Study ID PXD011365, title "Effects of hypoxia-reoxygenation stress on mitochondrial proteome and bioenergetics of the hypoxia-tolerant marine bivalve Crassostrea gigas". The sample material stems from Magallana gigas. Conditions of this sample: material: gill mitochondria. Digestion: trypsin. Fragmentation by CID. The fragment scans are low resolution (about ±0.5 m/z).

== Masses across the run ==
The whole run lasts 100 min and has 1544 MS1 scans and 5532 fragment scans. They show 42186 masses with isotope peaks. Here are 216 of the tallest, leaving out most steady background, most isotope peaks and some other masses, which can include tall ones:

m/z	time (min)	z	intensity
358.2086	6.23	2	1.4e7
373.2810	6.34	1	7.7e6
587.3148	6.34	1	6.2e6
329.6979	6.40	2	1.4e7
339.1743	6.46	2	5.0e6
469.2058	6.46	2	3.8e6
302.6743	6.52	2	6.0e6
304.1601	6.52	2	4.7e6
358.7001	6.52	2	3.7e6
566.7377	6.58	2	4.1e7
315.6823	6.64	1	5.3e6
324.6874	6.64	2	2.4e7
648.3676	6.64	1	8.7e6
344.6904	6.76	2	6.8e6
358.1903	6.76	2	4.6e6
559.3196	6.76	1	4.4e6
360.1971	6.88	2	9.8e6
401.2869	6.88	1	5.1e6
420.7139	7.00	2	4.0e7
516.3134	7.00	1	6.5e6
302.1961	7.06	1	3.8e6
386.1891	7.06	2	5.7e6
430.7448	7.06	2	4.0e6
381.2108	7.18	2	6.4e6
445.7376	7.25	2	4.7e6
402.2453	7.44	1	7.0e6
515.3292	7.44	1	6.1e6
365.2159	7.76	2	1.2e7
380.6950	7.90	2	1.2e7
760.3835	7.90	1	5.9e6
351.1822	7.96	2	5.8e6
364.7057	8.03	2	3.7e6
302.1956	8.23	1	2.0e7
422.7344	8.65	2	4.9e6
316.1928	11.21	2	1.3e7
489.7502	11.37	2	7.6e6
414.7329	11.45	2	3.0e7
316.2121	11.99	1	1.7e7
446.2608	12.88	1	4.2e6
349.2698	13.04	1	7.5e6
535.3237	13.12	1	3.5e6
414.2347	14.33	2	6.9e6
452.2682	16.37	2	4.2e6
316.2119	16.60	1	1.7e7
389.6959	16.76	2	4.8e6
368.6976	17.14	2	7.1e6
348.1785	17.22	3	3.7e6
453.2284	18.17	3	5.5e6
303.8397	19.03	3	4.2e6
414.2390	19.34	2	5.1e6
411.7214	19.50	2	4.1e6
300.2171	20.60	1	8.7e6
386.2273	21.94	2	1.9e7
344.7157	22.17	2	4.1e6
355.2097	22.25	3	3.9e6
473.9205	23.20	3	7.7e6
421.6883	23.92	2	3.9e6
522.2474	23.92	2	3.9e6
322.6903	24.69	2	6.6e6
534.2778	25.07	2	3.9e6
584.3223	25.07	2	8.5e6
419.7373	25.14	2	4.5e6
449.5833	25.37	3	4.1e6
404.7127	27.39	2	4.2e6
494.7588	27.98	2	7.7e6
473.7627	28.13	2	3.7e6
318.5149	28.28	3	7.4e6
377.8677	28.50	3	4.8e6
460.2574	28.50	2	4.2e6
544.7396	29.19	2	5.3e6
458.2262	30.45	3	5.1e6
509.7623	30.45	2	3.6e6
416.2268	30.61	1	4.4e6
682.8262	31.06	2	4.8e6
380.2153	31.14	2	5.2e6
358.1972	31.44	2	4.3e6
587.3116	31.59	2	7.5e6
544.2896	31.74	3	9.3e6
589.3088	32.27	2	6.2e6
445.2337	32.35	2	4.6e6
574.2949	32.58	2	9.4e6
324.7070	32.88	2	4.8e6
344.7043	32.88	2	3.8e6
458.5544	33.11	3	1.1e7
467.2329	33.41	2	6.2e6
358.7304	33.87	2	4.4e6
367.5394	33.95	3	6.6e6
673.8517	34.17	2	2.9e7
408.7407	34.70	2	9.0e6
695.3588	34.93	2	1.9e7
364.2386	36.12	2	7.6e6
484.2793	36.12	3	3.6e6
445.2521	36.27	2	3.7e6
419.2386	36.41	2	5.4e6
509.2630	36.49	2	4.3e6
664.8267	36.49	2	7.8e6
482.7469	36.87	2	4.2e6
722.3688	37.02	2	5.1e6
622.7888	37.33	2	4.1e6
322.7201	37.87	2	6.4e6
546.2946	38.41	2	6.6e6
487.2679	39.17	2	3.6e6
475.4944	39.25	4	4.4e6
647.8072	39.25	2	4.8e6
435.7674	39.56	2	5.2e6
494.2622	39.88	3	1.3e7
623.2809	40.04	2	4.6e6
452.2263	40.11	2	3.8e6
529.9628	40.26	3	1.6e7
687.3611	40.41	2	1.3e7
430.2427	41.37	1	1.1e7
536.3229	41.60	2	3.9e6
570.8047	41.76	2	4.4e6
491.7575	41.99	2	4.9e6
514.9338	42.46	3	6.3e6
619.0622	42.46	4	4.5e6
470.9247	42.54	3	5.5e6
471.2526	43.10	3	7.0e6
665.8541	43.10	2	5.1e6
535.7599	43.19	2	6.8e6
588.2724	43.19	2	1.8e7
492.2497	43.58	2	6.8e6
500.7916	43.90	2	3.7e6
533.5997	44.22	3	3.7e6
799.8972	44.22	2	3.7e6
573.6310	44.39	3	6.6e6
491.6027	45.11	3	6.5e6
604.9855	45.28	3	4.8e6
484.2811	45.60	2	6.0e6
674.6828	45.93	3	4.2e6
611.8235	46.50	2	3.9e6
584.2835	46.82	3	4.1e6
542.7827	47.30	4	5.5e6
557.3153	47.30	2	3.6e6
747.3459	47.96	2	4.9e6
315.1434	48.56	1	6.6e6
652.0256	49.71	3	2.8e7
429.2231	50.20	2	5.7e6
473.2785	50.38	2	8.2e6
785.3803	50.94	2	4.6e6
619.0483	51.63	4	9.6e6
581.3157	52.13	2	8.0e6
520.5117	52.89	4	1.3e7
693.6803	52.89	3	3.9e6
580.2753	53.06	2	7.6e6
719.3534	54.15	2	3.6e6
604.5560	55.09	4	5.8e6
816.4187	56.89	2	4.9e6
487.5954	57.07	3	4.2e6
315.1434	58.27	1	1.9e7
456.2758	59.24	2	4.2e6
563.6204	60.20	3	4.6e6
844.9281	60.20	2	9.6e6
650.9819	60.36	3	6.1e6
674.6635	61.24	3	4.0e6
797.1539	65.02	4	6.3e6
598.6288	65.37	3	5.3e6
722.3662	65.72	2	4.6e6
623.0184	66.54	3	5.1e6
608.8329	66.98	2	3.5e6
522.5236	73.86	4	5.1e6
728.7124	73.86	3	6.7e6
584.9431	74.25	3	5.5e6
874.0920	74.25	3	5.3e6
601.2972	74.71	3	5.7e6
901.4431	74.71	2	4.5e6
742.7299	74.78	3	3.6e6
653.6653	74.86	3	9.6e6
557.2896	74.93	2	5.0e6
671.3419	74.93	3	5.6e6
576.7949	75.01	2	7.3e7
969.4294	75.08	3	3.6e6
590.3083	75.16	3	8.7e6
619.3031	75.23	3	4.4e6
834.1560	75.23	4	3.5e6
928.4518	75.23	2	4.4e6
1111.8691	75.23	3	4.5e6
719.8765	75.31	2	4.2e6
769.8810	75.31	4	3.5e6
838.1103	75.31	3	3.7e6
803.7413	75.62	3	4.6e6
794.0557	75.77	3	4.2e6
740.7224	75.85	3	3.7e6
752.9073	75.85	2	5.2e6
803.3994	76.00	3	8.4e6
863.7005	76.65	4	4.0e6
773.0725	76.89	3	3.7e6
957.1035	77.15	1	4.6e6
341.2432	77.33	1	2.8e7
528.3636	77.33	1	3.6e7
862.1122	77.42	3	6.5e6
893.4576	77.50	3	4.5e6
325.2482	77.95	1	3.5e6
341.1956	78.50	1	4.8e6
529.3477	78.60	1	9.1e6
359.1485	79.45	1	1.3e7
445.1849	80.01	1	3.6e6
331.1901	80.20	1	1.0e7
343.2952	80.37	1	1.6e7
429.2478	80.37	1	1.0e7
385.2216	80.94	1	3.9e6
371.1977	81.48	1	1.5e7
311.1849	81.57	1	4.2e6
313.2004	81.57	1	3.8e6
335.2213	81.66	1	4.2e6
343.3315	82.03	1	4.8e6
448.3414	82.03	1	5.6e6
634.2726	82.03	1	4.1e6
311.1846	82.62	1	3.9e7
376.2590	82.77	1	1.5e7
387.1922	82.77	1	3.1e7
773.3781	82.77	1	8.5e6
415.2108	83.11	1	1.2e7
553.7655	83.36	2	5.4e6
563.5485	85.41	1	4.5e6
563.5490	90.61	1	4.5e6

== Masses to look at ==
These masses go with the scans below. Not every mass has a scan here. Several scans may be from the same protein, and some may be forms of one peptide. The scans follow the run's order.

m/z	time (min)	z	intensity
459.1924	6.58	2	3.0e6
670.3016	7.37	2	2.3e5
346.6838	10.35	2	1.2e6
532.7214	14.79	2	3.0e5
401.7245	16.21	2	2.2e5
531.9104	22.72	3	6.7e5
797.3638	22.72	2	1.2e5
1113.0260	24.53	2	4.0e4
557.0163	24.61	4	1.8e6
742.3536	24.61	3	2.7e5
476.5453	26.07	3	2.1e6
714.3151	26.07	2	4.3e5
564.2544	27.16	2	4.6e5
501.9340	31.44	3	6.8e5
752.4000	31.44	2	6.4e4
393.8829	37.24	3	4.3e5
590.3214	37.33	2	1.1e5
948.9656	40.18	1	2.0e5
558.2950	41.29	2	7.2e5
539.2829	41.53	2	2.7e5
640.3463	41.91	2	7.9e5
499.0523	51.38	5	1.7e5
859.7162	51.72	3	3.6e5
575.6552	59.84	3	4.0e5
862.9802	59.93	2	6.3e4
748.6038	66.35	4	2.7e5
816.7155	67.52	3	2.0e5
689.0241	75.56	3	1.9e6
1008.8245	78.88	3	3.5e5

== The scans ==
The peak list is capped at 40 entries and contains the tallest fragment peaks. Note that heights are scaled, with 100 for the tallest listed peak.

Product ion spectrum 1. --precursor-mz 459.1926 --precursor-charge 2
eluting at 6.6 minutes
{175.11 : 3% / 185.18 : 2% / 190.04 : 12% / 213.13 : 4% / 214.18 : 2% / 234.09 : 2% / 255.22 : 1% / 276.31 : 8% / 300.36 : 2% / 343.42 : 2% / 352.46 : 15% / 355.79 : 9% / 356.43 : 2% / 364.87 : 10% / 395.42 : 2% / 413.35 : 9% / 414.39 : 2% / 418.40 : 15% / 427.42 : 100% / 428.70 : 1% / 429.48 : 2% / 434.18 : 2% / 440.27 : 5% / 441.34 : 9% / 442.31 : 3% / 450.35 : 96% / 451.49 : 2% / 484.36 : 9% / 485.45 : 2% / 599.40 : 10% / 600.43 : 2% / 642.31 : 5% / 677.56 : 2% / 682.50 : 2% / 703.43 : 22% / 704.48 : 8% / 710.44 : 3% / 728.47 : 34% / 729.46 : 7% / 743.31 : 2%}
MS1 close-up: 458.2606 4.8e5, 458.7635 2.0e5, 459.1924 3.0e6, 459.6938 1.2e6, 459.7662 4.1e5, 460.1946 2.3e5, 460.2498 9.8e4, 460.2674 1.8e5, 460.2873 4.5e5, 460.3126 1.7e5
Explained peaks:
  175.11 y1
  276.31 y2
  413.35 y3
  484.36 y4
  599.40 y5
  728.47 y6
  364.87 y6^2+
  190.04 b1
  642.31 b5
  743.31 b6
  710.44 y6-18
  355.79 y6-18^2+
  450.35 precursor-18^2+
  414.39 y3 isotope
  485.45 y4 isotope
  600.43 y5 isotope
  729.46 y6 isotope
Call: [Acetyl]-M[Oxidation]EDAHTR
Probability correct: 99%

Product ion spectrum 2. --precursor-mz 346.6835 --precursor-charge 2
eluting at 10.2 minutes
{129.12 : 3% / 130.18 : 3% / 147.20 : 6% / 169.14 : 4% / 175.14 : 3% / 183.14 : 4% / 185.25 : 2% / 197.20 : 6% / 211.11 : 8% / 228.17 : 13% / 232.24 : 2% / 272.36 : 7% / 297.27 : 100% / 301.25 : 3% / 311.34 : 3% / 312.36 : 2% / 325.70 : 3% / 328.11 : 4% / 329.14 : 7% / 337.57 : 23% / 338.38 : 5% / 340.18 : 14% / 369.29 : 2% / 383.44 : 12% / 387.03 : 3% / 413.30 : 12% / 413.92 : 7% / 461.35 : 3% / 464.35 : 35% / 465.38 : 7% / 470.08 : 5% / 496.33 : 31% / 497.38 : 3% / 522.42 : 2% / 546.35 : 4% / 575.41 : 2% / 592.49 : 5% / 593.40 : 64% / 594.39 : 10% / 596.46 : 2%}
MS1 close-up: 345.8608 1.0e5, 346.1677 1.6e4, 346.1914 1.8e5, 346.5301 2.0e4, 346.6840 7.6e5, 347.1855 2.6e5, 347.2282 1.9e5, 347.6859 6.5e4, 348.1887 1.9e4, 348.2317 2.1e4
Explained peaks: -
Call: unknown

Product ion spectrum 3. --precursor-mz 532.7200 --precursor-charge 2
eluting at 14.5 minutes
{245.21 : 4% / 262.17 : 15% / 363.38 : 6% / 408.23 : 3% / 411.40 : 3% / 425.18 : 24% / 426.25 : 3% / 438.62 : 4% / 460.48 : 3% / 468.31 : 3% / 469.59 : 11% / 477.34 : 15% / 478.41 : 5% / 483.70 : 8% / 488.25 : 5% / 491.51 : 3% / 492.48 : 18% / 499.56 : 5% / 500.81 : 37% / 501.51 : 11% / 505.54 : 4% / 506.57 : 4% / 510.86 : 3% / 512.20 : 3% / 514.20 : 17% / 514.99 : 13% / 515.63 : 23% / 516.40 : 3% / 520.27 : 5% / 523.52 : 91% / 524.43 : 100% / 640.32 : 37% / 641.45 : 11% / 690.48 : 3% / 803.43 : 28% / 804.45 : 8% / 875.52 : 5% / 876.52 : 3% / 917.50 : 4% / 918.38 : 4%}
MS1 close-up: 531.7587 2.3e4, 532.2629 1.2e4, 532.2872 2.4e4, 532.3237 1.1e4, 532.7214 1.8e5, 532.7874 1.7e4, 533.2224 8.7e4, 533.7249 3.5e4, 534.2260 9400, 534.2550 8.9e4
Explained peaks:
  363.38 y3
  477.34 y4
  640.32 y5
  803.43 y6
  917.50 y7
  425.18 b3
  918.38 b7
  408.23 b3-17
  262.17 b2 or y2
  523.52 precursor-18^2+
  426.25 b3 isotope
  478.41 y4 isotope
  641.45 y5 isotope
  804.45 y6 isotope
Call: M[Oxidation]NYYNTDK
Probability correct: 99%

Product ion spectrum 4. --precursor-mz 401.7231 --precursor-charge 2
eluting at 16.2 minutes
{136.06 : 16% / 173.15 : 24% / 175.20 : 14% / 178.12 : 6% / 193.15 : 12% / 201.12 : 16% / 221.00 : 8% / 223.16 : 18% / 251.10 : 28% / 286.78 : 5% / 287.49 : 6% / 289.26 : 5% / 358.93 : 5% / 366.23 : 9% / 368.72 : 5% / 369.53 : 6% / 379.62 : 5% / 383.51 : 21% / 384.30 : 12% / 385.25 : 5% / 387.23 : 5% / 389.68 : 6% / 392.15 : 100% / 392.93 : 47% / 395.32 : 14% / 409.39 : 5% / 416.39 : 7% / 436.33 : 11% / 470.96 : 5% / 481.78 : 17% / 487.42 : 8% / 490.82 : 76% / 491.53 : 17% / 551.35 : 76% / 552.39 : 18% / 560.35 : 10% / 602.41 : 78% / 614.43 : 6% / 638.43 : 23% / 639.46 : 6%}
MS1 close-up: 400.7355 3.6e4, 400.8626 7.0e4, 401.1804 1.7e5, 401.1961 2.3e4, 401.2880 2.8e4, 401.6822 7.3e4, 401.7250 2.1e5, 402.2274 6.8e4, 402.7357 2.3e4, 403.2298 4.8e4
Explained peaks: -
Call: unknown

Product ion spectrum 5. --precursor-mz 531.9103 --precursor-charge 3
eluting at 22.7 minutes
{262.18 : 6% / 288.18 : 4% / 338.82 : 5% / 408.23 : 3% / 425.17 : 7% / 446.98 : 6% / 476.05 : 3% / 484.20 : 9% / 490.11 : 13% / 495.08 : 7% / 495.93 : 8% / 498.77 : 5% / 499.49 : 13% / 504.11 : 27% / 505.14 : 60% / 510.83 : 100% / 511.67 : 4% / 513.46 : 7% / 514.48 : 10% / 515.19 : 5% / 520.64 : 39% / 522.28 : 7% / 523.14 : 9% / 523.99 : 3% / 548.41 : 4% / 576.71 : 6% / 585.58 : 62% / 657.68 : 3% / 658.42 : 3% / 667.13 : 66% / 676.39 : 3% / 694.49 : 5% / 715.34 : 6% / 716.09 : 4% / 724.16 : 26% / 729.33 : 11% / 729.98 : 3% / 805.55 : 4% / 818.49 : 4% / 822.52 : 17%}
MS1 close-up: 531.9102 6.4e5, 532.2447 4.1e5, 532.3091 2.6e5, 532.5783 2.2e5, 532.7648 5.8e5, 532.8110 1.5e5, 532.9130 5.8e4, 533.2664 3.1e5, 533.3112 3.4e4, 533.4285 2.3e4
Explained peaks:
  548.41 y5
  676.39 y6
  338.82 y6^2+
  446.98 y8^2+
  504.11 y9^2+
  585.58 y10^2+
  667.13 y11^2+
  262.18 b2
  425.17 b3
  724.16 y12^2+ or b12^2+
Call: M[Oxidation]NYYNTDKSNLSK
Probability correct: 99%

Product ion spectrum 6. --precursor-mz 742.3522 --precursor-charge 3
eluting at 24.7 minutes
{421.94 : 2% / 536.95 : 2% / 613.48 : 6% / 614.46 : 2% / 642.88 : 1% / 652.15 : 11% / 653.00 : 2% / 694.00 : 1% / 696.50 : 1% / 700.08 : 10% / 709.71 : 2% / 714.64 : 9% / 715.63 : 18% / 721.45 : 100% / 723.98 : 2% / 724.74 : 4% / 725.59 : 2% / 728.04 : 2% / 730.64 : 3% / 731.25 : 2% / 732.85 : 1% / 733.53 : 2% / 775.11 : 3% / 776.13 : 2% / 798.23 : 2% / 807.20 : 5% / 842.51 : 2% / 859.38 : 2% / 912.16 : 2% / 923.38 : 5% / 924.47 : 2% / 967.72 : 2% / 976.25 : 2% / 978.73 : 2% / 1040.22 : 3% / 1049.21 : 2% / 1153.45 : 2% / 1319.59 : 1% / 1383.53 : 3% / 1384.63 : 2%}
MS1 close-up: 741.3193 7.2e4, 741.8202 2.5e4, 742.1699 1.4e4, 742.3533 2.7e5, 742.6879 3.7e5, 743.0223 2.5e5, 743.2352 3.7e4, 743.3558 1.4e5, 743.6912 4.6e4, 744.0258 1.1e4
Explained peaks:
  613.48 y5
  714.64 y6
  842.51 y7
  421.94 y7^2+
  652.15 y11^2+
  923.38 b7
  1153.45 b9
  1383.53 b11
  976.25 b16^2+
  1040.22 b17^2+
  614.46 y5 isotope
  924.47 b7 isotope
  1384.63 b11 isotope
Call: IRDEM[Oxidation]M[Oxidation]DTETEKTPLQQK
Probability correct: 99%

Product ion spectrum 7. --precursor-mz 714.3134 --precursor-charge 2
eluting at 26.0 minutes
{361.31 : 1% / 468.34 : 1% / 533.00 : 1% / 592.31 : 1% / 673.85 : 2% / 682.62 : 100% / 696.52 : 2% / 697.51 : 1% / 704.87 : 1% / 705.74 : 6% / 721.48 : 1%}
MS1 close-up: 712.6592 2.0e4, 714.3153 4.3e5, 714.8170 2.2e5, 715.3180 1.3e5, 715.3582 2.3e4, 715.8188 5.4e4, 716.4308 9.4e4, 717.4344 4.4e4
Explained peaks: -
Call: SM[Oxidation]EEVDENFRR
Probability correct: 90%

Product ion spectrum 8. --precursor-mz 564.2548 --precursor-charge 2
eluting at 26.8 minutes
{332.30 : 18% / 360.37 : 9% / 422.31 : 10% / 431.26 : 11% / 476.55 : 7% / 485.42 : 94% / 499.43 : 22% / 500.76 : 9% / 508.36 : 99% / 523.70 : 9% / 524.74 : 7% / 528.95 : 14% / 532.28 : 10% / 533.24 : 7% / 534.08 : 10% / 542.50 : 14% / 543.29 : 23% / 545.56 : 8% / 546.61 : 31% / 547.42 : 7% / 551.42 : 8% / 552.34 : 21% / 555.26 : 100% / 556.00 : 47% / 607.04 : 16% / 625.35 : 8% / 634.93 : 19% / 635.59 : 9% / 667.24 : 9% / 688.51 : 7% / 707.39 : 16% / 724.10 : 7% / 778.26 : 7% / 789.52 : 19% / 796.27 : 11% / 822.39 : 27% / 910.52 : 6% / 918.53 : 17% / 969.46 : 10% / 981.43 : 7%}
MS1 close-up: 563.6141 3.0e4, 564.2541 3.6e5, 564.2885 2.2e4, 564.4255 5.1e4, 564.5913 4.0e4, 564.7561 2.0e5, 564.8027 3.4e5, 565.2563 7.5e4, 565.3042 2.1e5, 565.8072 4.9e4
Explained peaks:
  332.30 y3
  431.26 y4
  707.39 y6
  822.39 y7
  969.46 y8
  485.42 y8^2+
  528.95 y9^2+
  796.27 b7
  910.52 b8
  981.43 b9
  543.29 y5-17
  778.26 b7-18
  555.26 precursor-18^2+
Call: ASFDM[Oxidation]EVNAK
Probability correct: 99%

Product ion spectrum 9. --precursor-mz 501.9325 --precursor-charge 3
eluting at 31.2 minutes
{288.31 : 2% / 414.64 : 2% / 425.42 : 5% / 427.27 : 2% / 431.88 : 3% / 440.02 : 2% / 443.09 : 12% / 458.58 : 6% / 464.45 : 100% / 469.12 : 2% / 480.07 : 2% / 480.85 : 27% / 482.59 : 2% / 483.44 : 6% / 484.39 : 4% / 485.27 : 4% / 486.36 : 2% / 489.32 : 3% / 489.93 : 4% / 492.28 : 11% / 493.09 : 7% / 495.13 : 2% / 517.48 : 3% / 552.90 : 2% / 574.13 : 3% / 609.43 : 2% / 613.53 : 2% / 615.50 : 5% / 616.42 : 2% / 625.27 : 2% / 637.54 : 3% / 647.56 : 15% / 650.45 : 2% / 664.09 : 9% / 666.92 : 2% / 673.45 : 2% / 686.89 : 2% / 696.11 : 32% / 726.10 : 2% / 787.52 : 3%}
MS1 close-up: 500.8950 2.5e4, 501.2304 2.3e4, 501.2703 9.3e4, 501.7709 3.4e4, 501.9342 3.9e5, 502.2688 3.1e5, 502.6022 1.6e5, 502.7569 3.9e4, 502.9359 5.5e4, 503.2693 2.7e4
Explained peaks:
  650.45 y5
  647.56 y11^2+
  696.11 y12^2+
  464.45 y12^3+
Call: IPM[Oxidation]SPAIKNEIM[Oxidation]K
Probability correct: 90%

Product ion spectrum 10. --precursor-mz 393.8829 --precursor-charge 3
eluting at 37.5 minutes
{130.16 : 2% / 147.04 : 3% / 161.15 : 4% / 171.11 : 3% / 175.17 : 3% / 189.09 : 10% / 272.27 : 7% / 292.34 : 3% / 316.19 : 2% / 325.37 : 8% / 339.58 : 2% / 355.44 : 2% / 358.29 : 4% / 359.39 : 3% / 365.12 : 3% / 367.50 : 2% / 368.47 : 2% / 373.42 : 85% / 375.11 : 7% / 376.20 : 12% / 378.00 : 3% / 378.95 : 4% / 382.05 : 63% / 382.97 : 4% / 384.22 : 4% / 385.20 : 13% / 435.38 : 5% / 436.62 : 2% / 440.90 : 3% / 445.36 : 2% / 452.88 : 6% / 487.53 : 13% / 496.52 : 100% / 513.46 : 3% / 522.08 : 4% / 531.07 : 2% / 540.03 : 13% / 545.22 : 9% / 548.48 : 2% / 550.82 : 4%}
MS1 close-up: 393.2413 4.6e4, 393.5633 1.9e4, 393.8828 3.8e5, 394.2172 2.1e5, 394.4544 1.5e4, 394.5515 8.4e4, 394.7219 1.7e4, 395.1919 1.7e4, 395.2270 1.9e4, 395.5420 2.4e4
Explained peaks:
  175.17 y1
  272.27 y2
  435.38 y3
  548.48 y4
  452.88 y7^2+
  496.52 y8^2+
  540.03 y9^2+
  189.09 b2
  373.42 b7^2+
  487.53 y8-18^2+
  325.37 y8-18^3+
  161.15 a2
Call: TSSLDKLYPR
Probability correct: 99%

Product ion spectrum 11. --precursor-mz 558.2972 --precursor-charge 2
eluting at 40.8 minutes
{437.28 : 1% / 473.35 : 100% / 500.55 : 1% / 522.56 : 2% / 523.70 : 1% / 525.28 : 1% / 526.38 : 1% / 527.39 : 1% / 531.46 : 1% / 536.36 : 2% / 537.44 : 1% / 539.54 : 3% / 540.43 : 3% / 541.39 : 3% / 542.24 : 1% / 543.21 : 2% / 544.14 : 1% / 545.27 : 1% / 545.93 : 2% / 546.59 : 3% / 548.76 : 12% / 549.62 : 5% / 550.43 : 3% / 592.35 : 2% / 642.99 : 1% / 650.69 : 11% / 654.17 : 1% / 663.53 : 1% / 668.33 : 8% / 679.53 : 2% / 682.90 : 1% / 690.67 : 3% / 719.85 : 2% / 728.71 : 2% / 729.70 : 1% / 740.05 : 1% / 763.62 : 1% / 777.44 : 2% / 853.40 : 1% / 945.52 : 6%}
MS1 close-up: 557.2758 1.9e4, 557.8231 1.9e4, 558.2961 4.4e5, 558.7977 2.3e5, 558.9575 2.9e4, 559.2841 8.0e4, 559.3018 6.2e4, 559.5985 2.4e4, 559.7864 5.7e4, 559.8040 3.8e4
Explained peaks:
  777.44 y6
  945.52 y8
  473.35 y8^2+
Call: AVPANILM[Oxidation]DR
Probability correct: 99%

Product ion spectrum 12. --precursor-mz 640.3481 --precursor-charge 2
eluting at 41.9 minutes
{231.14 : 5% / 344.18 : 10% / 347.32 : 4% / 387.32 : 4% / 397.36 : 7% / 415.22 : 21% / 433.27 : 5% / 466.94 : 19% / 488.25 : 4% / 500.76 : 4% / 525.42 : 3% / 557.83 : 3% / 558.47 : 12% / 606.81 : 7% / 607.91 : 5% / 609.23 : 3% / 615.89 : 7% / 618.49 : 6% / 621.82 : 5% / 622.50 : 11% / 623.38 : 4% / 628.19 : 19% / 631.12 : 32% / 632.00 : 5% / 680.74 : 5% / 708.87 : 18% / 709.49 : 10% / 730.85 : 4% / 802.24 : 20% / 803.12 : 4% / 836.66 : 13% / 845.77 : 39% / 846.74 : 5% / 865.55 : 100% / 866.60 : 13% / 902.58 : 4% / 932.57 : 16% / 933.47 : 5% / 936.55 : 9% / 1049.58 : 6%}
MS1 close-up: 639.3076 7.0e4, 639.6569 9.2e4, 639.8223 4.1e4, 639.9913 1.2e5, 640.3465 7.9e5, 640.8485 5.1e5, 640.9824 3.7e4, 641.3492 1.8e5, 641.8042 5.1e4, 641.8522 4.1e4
Explained peaks:
  347.32 y3
  865.55 y8
  433.27 y8^2+
  936.55 y9
  1049.58 y10
  525.42 y10^2+
  231.14 b2
  344.18 b3
  415.22 b4
  609.23 b6
  933.47 b9
  387.32 a4
  631.12 precursor-18^2+
  866.60 y8 isotope
Call: TELAPPNPIEAK
Probability correct: 99%

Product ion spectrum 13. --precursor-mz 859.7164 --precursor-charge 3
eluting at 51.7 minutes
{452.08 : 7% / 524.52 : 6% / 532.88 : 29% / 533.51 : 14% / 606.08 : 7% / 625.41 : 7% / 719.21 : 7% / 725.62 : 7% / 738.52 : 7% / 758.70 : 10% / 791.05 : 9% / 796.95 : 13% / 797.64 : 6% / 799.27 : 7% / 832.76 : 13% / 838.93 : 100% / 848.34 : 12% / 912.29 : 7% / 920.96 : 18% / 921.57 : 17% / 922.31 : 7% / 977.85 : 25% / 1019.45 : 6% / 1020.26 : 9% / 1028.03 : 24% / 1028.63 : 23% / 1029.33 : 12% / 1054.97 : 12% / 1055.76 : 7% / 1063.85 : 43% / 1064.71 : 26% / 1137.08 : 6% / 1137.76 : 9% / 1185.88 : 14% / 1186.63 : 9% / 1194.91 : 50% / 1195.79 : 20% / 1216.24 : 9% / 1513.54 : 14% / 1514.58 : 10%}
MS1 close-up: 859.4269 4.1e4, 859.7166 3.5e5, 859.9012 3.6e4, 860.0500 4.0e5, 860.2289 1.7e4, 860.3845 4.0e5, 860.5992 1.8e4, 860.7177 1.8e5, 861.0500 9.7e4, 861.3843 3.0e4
Explained peaks:
  625.41 y5
  738.52 y6
  532.88 y9^2+
  725.62 y12^2+
  977.85 y16^2+
  1028.03 y17^2+
  1063.85 y18^2+
  1137.08 y19^2+
  758.70 y19^3+
  1194.91 y20^2+
  452.08 b3
  1513.54 b12
  1216.24 b20^2+
  606.08 b5-18
  719.21 b6-18
  796.95 b13-18^2+ or y20^3+
  1054.97 y18-17^2+ or y18-18^2+
  1514.58 b12 isotope
Call: [Acetyl]-M[Oxidation]DFATLDM[Oxidation]ENRDPNDINNHLK
Probability correct: 99%

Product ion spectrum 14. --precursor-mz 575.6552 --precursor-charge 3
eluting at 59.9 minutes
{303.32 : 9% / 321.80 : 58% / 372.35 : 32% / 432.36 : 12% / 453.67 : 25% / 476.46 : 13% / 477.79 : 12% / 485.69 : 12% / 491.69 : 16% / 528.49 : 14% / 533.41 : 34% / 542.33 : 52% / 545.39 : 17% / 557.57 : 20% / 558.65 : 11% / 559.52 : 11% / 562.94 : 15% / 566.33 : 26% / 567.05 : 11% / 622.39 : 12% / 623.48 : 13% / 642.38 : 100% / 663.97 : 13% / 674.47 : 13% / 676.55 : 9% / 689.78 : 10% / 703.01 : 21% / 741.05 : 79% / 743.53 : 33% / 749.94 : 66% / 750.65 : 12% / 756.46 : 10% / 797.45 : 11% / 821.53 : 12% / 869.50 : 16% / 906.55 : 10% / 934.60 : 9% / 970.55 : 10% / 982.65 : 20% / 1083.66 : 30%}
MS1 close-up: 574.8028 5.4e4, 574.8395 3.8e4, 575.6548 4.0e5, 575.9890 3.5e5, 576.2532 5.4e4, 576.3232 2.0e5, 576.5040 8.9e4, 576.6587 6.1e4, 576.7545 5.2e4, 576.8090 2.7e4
Explained peaks:
  303.32 y2
  432.36 y3
  545.39 y4
  642.38 y5
  743.53 y6
  372.35 y6^2+
  485.69 y8^2+
  749.94 y12^2+
  756.46 b6
  869.50 b7
  982.65 b8
  1083.66 b9
  542.33 b9^2+
  476.46 y8-18^2+
  676.55 y11-18^2+
  741.05 y12-18^2+
  623.48 b5-18
  533.41 b9-18^2+
  703.01 b12-18^2+
Call: IIEERDLLTPLEQR
Probability correct: 99%

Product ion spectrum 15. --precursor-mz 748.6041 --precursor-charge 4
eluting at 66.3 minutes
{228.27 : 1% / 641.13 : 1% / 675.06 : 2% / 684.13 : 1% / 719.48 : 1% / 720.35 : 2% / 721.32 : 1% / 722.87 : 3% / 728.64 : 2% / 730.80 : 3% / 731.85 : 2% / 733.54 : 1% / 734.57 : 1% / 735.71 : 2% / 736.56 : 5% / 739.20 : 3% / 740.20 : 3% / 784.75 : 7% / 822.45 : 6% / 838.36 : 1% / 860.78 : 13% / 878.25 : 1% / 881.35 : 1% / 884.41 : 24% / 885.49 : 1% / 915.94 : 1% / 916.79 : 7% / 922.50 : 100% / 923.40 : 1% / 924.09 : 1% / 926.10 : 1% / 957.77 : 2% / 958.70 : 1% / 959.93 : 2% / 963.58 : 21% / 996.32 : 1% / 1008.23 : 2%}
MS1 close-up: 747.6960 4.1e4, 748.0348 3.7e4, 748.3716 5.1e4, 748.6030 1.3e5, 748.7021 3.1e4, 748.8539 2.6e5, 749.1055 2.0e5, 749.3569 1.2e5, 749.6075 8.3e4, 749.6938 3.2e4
Explained peaks: -
Call: not identified

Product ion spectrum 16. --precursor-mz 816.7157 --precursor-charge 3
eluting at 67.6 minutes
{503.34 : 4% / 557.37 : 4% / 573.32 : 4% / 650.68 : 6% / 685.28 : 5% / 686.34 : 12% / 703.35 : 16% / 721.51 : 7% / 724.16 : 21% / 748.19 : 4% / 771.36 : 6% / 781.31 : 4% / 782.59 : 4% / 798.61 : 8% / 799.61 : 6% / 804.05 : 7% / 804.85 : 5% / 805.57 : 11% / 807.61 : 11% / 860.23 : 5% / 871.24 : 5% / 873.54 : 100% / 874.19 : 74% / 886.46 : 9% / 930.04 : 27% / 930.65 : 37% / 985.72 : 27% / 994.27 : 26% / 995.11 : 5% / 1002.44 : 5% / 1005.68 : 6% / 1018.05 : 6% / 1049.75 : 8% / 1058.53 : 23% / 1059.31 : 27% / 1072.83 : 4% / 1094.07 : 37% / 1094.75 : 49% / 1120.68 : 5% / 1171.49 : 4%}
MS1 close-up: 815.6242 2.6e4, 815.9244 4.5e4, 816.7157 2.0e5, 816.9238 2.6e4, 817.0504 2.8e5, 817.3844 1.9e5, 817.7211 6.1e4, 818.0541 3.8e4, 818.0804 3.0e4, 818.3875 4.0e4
Explained peaks:
  771.36 y7
  886.46 y8
  1171.49 y11
  650.68 y12^2+
  781.31 y14^2+
  873.54 y16^2+
  930.04 y17^2+
  994.27 y18^2+
  1094.07 y20^2+
  703.35 b6
  1002.44 b9
  573.32 b5-17
  685.28 b6-18
  686.34 b6-17
  1049.75 b19^2+ or y19-18^2+
  1058.53 y10 or y19^2+
Call: FNAEQLPSDFKLGDDAEYGGFK
Probability correct: 99%

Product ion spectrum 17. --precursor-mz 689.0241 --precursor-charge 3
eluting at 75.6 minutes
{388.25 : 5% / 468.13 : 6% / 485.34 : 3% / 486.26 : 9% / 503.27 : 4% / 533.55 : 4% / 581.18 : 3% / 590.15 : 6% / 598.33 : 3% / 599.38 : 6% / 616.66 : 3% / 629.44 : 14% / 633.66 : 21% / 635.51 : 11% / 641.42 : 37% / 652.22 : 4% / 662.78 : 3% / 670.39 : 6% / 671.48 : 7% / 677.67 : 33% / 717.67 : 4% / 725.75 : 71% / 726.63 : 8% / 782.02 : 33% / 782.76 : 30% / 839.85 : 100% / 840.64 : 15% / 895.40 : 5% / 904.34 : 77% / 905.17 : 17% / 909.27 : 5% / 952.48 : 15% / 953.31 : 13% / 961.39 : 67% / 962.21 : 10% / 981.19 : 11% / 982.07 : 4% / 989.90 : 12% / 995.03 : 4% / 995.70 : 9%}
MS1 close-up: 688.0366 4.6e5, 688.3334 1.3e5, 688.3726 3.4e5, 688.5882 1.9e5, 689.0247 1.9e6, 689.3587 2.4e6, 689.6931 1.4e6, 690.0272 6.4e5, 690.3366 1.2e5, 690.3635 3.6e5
Explained peaks:
  590.15 y9^2+
  633.66 y10^2+
  725.75 y12^2+
  782.02 y13^2+
  839.85 y14^2+
  904.34 y15^2+
  961.39 y16^2+
  641.42 y16^3+
  989.90 y17^2+
  388.25 b4
  503.27 b5
  486.26 b5-17
  598.33 b6-18
  952.48 y16-17^2+ or y16-18^2+
Call: SGNEDLALSLTQWVFKEK
Probability correct: 99%

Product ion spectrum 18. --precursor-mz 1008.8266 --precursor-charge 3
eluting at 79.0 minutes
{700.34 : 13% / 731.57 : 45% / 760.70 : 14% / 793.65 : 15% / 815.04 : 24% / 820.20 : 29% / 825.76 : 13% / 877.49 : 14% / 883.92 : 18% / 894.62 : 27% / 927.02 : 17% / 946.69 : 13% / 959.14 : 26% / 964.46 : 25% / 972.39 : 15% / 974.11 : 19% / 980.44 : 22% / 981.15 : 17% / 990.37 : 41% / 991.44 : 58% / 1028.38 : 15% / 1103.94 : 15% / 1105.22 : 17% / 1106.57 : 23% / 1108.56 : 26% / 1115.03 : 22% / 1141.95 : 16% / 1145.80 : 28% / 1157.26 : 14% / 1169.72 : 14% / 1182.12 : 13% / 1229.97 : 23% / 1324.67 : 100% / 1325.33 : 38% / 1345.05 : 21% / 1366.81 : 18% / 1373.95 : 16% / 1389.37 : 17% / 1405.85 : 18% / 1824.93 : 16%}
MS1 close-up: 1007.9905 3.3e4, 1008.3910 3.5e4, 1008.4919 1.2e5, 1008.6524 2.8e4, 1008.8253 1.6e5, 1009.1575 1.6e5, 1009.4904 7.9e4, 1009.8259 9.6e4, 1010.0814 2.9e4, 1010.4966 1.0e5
Explained peaks: -
Call: no confident match

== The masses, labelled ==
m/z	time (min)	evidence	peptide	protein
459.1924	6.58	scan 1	[Acetyl]-M[Oxidation]EDAHTR	Calcium-transporting ATPase (K1QA13)
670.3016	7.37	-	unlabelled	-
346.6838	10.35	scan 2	unlabelled	-
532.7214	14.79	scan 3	M[Oxidation]NYYNTDK	Calcium-transporting ATPase (K1QA13)
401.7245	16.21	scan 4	unlabelled	-
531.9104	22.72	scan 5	M[Oxidation]NYYNTDKSNLSK	Calcium-transporting ATPase (K1QA13)
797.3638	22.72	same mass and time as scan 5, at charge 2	M[Oxidation]NYYNTDKSNLSK	Calcium-transporting ATPase (K1QA13)
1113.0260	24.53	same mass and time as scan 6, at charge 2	IRDEM[Oxidation]M[Oxidation]DTETEKTPLQQK	Calcium-transporting ATPase (K1QA13)
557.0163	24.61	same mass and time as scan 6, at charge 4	IRDEM[Oxidation]M[Oxidation]DTETEKTPLQQK	Calcium-transporting ATPase (K1QA13)
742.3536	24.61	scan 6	IRDEM[Oxidation]M[Oxidation]DTETEKTPLQQK	Calcium-transporting ATPase (K1QA13)
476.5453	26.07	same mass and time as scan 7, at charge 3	SM[Oxidation]EEVDENFRR	Pyruvate carboxylase (A0A8W8HSZ2)
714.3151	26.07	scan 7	SM[Oxidation]EEVDENFRR	Pyruvate carboxylase (A0A8W8HSZ2)
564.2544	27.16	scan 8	ASFDM[Oxidation]EVNAK	Flotillin-2 (K1QGA2)
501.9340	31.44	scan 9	IPM[Oxidation]SPAIKNEIM[Oxidation]K	Calcium-transporting ATPase (K1QA13)
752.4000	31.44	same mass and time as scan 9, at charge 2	IPM[Oxidation]SPAIKNEIM[Oxidation]K	Calcium-transporting ATPase (K1QA13)
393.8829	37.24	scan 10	TSSLDKLYPR	Glycine cleavage system P protein (A0A8W8JE63)
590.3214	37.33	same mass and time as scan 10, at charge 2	TSSLDKLYPR	Glycine cleavage system P protein (A0A8W8JE63)
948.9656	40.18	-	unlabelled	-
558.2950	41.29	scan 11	AVPANILM[Oxidation]DR	Glycine cleavage system P protein (A0A8W8JE63)
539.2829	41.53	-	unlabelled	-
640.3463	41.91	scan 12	TELAPPNPIEAK	Uncharacterized protein (A0A8W8KNR0)
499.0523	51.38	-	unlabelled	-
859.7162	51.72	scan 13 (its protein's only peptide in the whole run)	[Acetyl]-M[Oxidation]DFATLDM[Oxidation]ENRDPNDINNHLK	Caveolin (K1RAQ0) (rests on one peptide)
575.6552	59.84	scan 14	IIEERDLLTPLEQR	Transmembrane protein 143 (A0A8W8JR26)
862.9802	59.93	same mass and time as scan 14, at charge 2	IIEERDLLTPLEQR	Transmembrane protein 143 (A0A8W8JR26)
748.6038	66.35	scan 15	unlabelled	-
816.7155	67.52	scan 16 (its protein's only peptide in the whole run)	FNAEQLPSDFKLGDDAEYGGFK	protein-tyrosine-phosphatase (A0A8W8NZ04) (rests on one peptide)
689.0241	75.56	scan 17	SGNEDLALSLTQWVFKEK	Dolichyl-diphosphooligosaccharide--protein glycosyltransferase 48 kDa subunit (A0A8W8K5P7)
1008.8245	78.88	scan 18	unlabelled	-

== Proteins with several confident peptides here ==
- Scans 1, 3, 5, 6 and 9: 5 peptides of Calcium-transporting ATPase (CGI_10022016, K1QA13, Magallana gigas). These scans cover residues 1-7, 214-231, 434-446 and 516-528 of its 1002 residues.
- Scans 10 and 11: 2 peptides of Glycine cleavage system P protein (A0A8W8JE63, Magallana gigas). These scans cover residues 38-47 and 82-91 of its 1020 residues.